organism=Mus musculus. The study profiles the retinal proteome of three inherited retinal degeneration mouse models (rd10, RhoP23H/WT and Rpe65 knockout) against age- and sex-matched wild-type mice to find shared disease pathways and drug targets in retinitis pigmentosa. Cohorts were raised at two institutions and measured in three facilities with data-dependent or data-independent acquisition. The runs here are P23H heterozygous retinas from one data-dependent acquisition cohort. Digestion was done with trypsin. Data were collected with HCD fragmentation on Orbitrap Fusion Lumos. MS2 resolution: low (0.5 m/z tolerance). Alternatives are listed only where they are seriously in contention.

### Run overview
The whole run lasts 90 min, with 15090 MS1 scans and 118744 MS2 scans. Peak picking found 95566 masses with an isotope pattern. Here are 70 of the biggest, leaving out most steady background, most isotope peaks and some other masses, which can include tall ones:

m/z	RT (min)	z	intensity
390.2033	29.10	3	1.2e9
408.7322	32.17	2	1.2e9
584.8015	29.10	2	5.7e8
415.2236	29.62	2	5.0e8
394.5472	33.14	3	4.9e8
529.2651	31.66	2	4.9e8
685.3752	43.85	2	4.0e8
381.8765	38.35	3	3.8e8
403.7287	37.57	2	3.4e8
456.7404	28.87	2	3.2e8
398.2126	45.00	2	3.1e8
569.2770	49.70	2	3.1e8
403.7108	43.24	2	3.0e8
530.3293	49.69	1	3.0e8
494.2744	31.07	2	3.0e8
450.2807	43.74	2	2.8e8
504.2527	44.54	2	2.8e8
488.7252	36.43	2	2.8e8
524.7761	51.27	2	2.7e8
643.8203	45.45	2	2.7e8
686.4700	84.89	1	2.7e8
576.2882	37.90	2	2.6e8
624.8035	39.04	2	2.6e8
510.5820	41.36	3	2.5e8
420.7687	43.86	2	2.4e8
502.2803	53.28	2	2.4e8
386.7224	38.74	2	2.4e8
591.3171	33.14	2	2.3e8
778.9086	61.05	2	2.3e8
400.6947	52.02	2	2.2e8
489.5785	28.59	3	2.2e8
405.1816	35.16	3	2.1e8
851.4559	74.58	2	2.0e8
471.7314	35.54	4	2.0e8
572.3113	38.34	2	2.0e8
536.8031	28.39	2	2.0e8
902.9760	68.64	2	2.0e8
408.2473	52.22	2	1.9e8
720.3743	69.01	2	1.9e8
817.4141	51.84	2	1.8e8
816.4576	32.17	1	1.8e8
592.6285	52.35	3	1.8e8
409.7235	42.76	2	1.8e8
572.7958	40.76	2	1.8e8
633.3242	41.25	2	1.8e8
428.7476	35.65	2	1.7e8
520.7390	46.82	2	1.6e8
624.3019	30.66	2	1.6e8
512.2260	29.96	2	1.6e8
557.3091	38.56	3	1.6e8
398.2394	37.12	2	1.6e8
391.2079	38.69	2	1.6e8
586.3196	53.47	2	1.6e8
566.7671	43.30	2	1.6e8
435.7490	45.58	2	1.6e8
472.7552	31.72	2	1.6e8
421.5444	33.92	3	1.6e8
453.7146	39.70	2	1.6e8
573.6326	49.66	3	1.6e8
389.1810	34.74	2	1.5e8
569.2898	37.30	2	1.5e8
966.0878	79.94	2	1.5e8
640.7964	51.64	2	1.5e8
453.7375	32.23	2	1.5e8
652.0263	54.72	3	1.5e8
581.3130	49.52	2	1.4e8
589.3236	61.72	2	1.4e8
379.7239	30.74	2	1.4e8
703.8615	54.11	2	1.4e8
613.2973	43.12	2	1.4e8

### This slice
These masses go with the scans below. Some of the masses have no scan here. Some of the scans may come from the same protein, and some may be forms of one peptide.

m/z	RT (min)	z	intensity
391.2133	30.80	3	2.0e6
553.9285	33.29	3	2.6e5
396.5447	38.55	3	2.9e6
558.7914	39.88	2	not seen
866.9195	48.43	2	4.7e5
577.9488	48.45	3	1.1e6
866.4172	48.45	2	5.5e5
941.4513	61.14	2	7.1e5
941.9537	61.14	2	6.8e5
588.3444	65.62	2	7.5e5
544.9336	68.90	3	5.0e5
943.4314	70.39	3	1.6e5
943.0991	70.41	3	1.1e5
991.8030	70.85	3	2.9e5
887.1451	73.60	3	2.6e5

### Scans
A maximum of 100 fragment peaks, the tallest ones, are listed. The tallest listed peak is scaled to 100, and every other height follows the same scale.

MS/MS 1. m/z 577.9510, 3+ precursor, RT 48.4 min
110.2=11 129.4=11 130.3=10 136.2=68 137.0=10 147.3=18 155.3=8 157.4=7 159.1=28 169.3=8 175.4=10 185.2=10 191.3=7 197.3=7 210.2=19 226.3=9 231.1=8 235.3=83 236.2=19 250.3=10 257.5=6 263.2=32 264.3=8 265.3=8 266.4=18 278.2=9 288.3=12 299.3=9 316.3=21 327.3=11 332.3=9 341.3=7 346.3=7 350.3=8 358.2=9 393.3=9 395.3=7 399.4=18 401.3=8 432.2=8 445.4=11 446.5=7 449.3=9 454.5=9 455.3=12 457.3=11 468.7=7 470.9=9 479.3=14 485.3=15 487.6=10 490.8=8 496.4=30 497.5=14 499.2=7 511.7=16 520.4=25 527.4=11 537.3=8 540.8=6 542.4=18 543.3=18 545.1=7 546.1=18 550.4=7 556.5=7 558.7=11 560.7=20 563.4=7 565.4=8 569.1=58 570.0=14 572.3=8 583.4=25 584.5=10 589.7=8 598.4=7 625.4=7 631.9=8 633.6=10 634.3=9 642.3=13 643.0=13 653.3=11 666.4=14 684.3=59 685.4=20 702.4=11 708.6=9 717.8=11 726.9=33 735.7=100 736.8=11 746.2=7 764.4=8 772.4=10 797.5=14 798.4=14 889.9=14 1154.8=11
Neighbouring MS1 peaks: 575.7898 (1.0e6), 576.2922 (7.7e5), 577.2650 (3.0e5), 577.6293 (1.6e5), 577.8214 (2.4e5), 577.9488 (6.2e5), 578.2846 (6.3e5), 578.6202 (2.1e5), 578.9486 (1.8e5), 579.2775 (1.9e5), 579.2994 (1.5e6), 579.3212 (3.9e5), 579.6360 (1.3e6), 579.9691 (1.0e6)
Fragment annotation:
147.3  y1
496.4  y4
583.4  y5
684.3  y6
797.5  y7
499.2  y9++
527.4  y10++
1154.8  y11
642.3  y12++
735.7  y13++
545.1  y14+++
263.2  b2
449.3  b3
479.3  y4-NH3
565.4  y5-H2O
666.4  y6-H2O
569.1  y11-H2O++
395.3  b7-H2O++
235.3  a2
550.4  a4
399.4  y3 or y7++
572.3  precursor-H2O+++
110.2  immonium H
136.2  immonium Y
159.1  immonium W
584.5  y5 iso1
685.4  y6 iso1
Match: VYWETGAQITSPHDK (99%)

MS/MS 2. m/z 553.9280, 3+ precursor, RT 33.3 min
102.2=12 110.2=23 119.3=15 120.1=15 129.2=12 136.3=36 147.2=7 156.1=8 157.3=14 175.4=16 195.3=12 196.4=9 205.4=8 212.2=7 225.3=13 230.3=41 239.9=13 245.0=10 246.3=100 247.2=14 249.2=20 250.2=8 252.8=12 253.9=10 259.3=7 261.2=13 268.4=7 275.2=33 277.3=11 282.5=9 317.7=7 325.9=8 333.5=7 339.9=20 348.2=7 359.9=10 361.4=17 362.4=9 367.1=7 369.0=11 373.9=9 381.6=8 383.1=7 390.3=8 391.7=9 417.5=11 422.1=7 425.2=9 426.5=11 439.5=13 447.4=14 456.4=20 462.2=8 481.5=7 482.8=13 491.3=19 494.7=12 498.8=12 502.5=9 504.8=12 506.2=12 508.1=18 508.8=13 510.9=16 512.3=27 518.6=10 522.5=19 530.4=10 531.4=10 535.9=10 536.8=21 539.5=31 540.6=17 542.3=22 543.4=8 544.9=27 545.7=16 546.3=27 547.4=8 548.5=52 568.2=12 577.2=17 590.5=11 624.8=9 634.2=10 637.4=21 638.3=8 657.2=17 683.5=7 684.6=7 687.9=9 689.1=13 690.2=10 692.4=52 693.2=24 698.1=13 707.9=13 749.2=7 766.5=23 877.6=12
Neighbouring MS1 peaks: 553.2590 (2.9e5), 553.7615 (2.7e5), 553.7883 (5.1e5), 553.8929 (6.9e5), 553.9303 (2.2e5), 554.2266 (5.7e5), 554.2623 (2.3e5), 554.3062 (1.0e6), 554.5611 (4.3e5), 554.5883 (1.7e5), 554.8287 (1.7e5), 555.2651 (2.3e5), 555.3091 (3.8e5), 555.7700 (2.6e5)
Fragment annotation:
147.2  y1
275.2  y2
512.3  y9++
637.4  b5
766.5  b6
491.3  b8++
136.3  immonium Y
638.3  b5 iso1
Match: ARYVFENTN[+0.9840]DSSQK (30%); ARYVFEN[+0.9840]TNDSSQK (15%); ARYVFENTNDSSQK picked at isotope +1 (10%); AR[+0.9840]YVFENTNDSSQK (5%)

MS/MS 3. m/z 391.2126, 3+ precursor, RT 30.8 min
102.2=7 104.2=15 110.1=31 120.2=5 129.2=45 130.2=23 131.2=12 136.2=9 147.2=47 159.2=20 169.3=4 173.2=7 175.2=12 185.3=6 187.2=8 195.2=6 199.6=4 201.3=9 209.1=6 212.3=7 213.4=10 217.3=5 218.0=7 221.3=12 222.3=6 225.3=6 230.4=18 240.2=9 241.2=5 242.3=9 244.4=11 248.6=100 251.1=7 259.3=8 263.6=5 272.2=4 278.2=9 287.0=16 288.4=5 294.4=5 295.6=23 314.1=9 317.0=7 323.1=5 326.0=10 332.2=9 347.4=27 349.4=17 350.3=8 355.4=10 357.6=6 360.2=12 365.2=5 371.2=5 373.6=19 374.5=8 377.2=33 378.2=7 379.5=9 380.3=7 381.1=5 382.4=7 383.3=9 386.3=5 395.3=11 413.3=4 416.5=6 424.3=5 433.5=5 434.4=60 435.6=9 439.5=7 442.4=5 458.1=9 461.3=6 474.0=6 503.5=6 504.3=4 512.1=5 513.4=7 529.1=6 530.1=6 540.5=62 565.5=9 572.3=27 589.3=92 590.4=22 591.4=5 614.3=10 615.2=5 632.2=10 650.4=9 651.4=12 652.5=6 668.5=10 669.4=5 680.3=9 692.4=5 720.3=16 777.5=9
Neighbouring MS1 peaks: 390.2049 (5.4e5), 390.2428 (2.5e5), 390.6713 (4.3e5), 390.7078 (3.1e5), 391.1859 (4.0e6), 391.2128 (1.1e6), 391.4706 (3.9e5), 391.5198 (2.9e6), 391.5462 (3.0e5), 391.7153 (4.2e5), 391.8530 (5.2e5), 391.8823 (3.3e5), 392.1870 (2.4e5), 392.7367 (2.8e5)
Fragment annotation:
147.2  y1
294.4  y2
347.4  b3
434.4  b4
565.5  b5
383.3  b7++
129.2  y1-H2O
242.3  b2-H2O
104.2  immonium M
120.2  immonium F
435.6  b4 iso1
Match: KMSSMSLLFK (60%); TGKFSM[+15.9949]EVKK picked at isotope +1 (5%)
Different peptides fit this precursor.

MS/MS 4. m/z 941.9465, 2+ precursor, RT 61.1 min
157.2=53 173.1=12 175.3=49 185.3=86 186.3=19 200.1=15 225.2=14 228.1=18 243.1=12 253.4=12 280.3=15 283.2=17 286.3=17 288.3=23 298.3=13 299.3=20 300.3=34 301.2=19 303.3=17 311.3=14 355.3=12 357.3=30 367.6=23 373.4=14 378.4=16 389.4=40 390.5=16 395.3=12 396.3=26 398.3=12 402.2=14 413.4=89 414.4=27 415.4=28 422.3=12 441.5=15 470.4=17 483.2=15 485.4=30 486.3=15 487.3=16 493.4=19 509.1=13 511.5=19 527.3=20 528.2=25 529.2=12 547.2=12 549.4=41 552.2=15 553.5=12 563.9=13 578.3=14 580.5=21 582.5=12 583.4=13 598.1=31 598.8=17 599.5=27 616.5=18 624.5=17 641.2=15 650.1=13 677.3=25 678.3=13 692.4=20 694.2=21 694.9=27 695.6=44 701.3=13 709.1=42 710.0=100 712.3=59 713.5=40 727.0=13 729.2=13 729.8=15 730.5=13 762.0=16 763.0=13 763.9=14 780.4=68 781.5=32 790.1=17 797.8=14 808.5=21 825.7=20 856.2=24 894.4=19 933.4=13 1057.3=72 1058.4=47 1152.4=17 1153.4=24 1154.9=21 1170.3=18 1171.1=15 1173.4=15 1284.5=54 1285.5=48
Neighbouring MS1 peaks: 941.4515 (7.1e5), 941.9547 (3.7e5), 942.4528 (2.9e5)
Fragment annotation:
175.3  y1
288.3  y2
389.4  y3
549.4  y4
709.1  y5
780.4  y6
894.4  y7
1057.3  y8
185.3  b2
298.3  b3
413.4  b4
470.4  b5
598.1  b6
280.3  b3-H2O
395.3  b4-H2O
580.5  b6-H2O
808.5  b8-H2O
157.2  a2 or y1-H2O
414.4  b4 iso1
781.5  y6 iso1
1058.4  y8 iso1
Match: LALDGQN[+0.9840]IYNAC[+57.0215]C[+57.0215]TLR (40%); LALDGQNIYNAC[+57.0215]C[+57.0215]TLR picked at isotope +1 (35%); LALDGQ[+0.9840]NIYNAC[+57.0215]C[+57.0215]TLR (15%); LALDGQNIYN[+0.9840]AC[+57.0215]C[+57.0215]TLR (5%)

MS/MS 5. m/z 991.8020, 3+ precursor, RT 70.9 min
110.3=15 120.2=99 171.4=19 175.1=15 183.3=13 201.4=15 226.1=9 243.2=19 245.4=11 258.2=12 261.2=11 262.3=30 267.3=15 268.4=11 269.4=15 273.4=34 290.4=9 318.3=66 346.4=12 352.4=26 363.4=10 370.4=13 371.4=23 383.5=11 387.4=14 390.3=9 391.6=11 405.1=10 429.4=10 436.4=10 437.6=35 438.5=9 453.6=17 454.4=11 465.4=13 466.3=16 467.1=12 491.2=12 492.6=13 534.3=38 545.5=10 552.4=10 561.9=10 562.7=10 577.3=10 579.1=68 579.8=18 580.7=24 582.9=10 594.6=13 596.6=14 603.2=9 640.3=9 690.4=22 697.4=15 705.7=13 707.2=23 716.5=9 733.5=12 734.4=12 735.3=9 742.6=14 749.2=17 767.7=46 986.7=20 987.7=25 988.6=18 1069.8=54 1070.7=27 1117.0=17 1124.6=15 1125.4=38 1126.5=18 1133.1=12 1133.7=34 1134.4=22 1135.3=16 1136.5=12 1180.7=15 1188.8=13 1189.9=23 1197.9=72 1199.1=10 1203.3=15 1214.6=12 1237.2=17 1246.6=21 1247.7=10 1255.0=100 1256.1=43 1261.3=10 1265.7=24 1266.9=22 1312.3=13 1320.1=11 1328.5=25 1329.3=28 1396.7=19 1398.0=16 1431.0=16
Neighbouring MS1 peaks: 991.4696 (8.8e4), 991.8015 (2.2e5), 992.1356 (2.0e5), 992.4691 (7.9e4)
Fragment annotation:
175.1  y1
1265.7  y10
1396.7  y11
767.7  y12++
1069.8  y17++
1133.7  y18++
1255.0  y20++
318.3  b3
465.4  b4
707.2  b6
1133.1  b19++
579.1  y4 or b5
690.4  y5-H2O or b6-NH3
1197.9  y19++ or b20++
120.2  immonium F
1266.9  y10 iso1
Match: IGFFNQQYAEQLHMEETPTEYLQR picked at isotope +1 (30%); IGFFNQQ[+0.9840]YAEQLHMEETPTEYLQR (25%); IGFFN[+0.9840]QQYAEQLHMEETPTEYLQR (20%); IGFFNQ[+0.9840]QYAEQLHMEETPTEYLQR (10%)

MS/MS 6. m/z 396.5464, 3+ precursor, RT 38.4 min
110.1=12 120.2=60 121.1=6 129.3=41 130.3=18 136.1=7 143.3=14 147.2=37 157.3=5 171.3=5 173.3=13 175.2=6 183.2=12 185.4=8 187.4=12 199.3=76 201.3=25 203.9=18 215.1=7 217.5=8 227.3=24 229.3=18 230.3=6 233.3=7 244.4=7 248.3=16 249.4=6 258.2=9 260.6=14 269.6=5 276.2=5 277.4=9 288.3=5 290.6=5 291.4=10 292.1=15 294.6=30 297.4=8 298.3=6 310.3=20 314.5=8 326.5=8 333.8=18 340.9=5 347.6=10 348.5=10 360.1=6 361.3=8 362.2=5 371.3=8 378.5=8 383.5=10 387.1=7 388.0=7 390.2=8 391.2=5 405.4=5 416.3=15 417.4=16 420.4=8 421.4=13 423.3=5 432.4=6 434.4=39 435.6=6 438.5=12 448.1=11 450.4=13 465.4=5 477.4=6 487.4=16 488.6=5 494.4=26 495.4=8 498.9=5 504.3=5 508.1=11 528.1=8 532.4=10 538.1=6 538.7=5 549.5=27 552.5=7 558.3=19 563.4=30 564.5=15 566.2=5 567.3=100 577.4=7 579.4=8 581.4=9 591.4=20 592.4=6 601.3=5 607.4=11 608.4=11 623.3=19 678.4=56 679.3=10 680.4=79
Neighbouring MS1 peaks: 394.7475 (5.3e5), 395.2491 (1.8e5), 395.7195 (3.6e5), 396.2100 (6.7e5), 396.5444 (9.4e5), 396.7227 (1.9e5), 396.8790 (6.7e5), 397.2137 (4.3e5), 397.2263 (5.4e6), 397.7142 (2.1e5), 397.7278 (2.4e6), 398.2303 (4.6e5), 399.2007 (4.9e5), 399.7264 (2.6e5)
Fragment annotation:
147.2  y1
294.6  y2
421.4  y7++
434.4  b4
581.4  b5
291.4  b5++
448.1  b8++
129.3  y1-H2O
416.3  b4-H2O
417.4  b4-NH3
120.2  immonium F
435.6  b4 iso1
Match: KMSSM[+15.9949]SLLFK (30%); KM[+15.9949]SSMSLLFK (15%)
The site of the modification is ambiguous.

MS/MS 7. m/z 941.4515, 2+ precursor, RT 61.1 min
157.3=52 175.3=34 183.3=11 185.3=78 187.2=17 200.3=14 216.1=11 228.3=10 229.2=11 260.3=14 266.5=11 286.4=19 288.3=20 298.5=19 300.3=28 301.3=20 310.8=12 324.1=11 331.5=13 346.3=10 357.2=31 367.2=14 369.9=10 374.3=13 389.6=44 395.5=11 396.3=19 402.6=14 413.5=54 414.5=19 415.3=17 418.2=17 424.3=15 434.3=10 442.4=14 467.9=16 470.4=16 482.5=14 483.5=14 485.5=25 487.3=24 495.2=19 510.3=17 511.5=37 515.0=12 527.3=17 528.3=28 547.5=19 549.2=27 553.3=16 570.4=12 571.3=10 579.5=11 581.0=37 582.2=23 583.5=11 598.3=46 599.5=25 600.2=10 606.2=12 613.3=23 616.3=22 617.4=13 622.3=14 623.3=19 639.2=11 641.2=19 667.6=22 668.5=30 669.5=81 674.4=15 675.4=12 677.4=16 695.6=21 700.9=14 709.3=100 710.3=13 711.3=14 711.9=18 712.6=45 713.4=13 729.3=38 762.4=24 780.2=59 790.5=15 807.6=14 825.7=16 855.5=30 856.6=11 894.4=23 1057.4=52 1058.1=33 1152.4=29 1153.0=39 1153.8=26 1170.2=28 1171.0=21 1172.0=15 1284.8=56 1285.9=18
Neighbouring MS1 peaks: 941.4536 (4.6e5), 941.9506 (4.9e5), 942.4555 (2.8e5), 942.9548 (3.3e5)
Fragment annotation:
175.3  y1
288.3  y2
549.2  y4
709.3  y5
780.2  y6
894.4  y7
1057.4  y8
1284.8  y10
185.3  b2
413.5  b4
470.4  b5
598.3  b6
712.6  b7
825.7  b8
762.4  y6-H2O
807.6  b8-H2O
157.3  a2
442.4  a5
570.4  a6
414.5  b4 iso1
710.3  y5 iso1
713.4  b7 iso1
1285.9  y10 iso1
Match: LALDGQNIYNAC[+57.0215]C[+57.0215]TLR (99%)

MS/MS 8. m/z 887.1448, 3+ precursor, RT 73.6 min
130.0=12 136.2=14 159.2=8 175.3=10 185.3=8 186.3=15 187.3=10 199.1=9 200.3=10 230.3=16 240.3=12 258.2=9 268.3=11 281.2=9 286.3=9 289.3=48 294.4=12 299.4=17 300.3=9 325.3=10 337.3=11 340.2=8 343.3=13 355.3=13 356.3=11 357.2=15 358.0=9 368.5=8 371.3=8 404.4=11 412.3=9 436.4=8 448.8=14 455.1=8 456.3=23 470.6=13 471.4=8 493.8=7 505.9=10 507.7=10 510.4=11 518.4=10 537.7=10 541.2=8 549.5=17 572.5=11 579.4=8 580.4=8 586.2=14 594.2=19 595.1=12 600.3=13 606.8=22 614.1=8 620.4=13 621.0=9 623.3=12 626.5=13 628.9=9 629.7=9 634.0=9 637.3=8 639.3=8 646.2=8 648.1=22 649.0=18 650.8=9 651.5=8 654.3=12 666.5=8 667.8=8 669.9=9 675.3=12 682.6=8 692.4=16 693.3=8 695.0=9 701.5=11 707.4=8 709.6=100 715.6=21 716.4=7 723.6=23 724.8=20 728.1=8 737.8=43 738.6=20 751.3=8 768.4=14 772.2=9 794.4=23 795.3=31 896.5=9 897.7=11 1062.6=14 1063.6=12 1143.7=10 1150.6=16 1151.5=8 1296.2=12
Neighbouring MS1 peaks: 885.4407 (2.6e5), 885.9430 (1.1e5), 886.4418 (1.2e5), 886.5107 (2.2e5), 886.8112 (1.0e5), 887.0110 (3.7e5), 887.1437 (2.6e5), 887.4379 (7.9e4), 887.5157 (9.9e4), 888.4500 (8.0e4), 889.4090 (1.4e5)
Fragment annotation: none made
Match: unknown

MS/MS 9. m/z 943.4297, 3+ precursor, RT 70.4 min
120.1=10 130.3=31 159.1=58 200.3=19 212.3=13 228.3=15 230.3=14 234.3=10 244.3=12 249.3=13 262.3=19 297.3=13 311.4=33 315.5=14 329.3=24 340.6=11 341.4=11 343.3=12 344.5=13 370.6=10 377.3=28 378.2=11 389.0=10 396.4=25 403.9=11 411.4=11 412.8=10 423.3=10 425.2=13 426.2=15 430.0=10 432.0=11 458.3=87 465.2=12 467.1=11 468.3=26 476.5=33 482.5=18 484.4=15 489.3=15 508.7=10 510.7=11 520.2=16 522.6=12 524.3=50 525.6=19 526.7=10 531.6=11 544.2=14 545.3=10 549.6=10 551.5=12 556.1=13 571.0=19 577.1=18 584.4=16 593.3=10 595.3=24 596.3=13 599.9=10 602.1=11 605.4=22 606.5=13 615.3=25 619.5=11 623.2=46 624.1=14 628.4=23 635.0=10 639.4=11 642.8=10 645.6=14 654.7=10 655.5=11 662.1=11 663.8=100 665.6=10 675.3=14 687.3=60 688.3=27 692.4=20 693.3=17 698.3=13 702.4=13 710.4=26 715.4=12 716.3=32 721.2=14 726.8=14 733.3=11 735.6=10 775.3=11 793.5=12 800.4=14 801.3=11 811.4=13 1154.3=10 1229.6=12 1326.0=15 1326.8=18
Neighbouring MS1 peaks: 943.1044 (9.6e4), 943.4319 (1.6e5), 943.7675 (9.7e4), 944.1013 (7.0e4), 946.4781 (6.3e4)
Fragment annotation:
262.3  y2
377.3  y3
524.3  y4
687.3  y5
1229.6  y10
1326.8  y11
663.8  y11++
721.2  y12++
343.3  b3
130.3  y1-NH3
800.4  y6 or b14++
120.1  immonium F
159.1  immonium W
688.3  y5 iso1
Match: VDQNDNTSLQWSNPAQ[+0.9840]QTLYFDDK (40%); VDQNDNTSLQWSNPAQQ[+0.9840]TLYFDDK (35%)
The site of the modification is ambiguous.

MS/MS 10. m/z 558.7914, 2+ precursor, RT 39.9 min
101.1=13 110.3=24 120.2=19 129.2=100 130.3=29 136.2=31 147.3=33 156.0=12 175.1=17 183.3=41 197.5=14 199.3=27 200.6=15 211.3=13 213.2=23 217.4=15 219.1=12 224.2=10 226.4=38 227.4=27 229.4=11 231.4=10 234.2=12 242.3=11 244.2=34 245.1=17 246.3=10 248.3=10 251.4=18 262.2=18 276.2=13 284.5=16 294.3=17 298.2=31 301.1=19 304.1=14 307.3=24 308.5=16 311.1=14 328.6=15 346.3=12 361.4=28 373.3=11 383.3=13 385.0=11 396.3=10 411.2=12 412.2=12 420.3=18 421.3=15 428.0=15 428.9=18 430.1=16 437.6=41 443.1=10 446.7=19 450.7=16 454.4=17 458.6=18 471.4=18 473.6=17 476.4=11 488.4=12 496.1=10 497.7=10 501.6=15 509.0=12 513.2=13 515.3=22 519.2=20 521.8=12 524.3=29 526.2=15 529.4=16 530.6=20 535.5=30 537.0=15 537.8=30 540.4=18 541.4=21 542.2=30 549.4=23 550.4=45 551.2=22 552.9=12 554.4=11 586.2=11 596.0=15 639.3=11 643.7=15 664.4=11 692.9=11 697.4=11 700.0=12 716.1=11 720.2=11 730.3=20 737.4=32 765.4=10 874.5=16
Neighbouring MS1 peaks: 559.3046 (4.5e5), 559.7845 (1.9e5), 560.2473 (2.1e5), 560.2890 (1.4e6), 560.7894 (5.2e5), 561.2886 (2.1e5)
Fragment annotation:
147.3  y1
307.3  y2
420.3  y3
535.5  y4
437.6  y7++
244.2  b2
454.4  b4
697.4  b6
129.2  y1-H2O
226.4  b2-H2O
Match: KDPLQDIC[+57.0215]K (95%)

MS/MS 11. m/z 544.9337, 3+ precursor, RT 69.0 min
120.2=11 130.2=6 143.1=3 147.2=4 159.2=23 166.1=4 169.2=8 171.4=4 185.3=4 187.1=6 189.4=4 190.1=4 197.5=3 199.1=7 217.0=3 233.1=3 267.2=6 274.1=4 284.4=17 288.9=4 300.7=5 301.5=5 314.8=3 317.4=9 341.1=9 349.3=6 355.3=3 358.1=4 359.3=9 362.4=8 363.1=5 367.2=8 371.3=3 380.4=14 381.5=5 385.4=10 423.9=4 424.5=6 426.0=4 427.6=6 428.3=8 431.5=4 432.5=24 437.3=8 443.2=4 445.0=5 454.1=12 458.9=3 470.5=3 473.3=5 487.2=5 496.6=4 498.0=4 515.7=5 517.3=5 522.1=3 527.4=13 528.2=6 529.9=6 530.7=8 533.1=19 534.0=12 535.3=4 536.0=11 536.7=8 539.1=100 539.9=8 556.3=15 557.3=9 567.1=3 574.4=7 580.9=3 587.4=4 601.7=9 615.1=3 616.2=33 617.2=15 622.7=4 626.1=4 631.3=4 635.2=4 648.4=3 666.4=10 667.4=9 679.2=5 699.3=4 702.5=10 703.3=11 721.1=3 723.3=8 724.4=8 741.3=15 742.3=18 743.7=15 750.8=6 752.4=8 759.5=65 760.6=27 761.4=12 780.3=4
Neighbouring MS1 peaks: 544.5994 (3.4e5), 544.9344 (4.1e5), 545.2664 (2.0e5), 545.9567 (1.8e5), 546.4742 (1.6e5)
Fragment annotation:
147.2  y1
284.4  y2
341.1  y3
702.5  y6
759.5  y7
380.4  y7++
616.2  y11++
666.4  y12++
169.2  b2-NH3
556.3  b6-H2O
743.7  b14++ or y14-H2O++
539.1  precursor-H2O+++
120.2  immonium F
159.2  immonium W
760.6  y7 iso1
Match: QGDTGDWIGTFLGHK picked at isotope +1 (90%); SRSTSQLSQTESGHK (5%)
Different peptides fit this precursor.

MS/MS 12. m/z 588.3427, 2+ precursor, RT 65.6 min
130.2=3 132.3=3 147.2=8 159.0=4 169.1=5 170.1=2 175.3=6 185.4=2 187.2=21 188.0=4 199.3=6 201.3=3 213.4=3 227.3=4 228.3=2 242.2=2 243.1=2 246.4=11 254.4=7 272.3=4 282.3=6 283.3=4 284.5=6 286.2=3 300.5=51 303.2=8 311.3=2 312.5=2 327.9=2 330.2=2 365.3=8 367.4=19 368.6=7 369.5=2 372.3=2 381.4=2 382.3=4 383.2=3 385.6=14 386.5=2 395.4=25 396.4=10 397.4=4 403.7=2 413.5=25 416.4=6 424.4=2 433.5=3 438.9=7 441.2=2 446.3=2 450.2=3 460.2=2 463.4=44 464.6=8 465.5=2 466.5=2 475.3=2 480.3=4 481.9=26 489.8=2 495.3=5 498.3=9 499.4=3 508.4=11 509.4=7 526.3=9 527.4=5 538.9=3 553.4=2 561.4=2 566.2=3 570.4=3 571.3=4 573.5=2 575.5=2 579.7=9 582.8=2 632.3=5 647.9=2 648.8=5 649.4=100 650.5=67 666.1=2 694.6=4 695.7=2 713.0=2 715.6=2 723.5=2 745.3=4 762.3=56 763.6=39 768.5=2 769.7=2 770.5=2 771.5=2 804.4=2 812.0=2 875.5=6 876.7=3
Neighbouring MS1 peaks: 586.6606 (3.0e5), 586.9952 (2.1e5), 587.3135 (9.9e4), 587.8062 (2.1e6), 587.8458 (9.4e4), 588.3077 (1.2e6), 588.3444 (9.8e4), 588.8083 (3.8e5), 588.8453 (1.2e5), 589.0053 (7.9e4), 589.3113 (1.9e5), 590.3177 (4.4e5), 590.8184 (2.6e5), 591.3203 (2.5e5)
Fragment annotation:
147.2  y1
367.4  y3
480.3  y4
650.5  y6
763.6  y7
300.5  b3
413.5  b4
526.3  b5
187.2  y2-NH3
463.4  y4-NH3
282.3  b3-H2O
395.4  b4-H2O
508.4  b5-H2O
272.3  a3
579.7  precursor-H2O++
368.6  y3 iso1
464.6  y4-NH3 iso1
Match: N[+0.9840]PSLLGILYGK (90%)

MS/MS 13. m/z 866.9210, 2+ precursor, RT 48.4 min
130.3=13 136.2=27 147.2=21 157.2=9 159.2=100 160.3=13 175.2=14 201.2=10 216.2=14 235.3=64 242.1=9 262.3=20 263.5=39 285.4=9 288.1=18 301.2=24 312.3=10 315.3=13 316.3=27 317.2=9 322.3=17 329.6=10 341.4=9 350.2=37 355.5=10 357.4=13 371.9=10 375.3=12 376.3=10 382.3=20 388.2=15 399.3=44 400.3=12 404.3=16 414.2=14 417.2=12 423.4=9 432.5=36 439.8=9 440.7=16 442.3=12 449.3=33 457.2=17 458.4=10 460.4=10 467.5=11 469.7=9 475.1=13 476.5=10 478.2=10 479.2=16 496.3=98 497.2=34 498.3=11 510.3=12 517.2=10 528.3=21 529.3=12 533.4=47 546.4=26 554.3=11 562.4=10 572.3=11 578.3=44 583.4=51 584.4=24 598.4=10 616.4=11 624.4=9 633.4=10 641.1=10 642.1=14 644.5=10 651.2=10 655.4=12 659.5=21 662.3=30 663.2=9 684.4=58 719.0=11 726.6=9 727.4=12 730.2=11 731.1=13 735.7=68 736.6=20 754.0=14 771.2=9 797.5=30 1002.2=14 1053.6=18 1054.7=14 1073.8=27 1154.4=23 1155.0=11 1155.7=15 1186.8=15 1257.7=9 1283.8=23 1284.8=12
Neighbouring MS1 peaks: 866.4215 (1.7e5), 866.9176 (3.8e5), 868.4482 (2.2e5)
Fragment annotation:
147.2  y1
262.3  y2
399.3  y3
496.3  y4
583.4  y5
684.4  y6
797.5  y7
1053.6  y10
1283.8  y12
449.3  b3
578.3  b4
235.3  a2
735.7  y13++ or b13++
136.2  immonium Y
159.2  immonium W
400.3  y3 iso1
497.2  y4 iso1
584.4  y5 iso1
1054.7  y10 iso1
1284.8  y12 iso1
Match: VYWETGAQITSPHDK picked at isotope +1 (90%)

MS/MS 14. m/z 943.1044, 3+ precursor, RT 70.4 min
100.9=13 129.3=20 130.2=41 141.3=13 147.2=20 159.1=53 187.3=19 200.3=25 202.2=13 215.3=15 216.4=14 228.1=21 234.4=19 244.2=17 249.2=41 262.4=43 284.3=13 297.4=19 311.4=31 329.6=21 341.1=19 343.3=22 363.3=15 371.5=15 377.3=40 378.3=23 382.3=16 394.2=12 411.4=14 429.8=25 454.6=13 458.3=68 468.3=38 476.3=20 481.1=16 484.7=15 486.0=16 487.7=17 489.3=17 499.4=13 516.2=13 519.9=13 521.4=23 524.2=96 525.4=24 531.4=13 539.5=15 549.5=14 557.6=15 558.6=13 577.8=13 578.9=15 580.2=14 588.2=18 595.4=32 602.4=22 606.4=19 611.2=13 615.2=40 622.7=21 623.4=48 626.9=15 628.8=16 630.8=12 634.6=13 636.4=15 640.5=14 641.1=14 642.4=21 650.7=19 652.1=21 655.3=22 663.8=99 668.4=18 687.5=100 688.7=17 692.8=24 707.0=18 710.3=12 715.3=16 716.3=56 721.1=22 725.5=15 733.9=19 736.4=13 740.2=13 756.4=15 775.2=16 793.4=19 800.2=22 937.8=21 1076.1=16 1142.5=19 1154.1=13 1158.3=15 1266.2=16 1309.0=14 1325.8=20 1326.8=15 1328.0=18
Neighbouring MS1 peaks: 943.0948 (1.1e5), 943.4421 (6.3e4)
Fragment annotation:
147.2  y1
262.4  y2
377.3  y3
524.2  y4
687.5  y5
615.2  y10++
1325.8  y11
663.8  y11++
215.3  b2
343.3  b3
129.3  y1-H2O
130.2  y1-NH3
244.2  y2-H2O
668.4  b6-H2O
187.3  a2
159.1  immonium W
525.4  y4 iso1
1326.8  y11 iso1
Match: VDQNDNTSLQWSNPAQQTLYFDDK (90%)

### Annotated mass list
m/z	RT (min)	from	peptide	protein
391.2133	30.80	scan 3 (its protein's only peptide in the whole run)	KMSSMSLLFK (uncertain)	Wdr64, if the peptide is right (rests on one peptide)
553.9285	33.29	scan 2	ARYVFENTN[+0.9840]DSSQK (only a guess)	Xirp2, if the peptide is right
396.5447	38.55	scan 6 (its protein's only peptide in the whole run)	KMSSM[+15.9949]SLLFK (only a guess)	Wdr64, if the peptide is right (rests on one peptide)
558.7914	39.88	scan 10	KDPLQDIC[+57.0215]K	Pgm2l1
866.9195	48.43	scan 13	VYWETGAQITSPHDK picked at isotope +1	Pgm2l1
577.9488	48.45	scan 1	VYWETGAQITSPHDK	Pgm2l1
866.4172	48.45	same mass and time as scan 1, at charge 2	VYWETGAQITSPHDK	Pgm2l1
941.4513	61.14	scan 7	LALDGQNIYNAC[+57.0215]C[+57.0215]TLR	Ptbp2
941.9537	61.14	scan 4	LALDGQN[+0.9840]IYNAC[+57.0215]C[+57.0215]TLR (modification uncertain)	Ptbp2
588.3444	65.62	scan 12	N[+0.9840]PSLLGILYGK	Agpat3
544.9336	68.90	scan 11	QGDTGDWIGTFLGHK picked at isotope +1	Strap
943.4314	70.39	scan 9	VDQNDNTSLQWSNPAQ[+0.9840]QTLYFDDK (only a guess)	Cadm2, if the peptide is right
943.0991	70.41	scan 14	VDQNDNTSLQWSNPAQQTLYFDDK	Cadm2
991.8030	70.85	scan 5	IGFFNQQYAEQLHMEETPTEYLQR picked at isotope +1 (modification uncertain)	Abcf1
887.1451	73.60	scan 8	not assigned	-

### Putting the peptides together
- Scans 1, 10 and 13: 2 peptides of Glucose 1,6-bisphosphate synthase (Pgm2l1, Q8CAA7). These scans cover residues 186-200 and 229-237 of its 621 residues.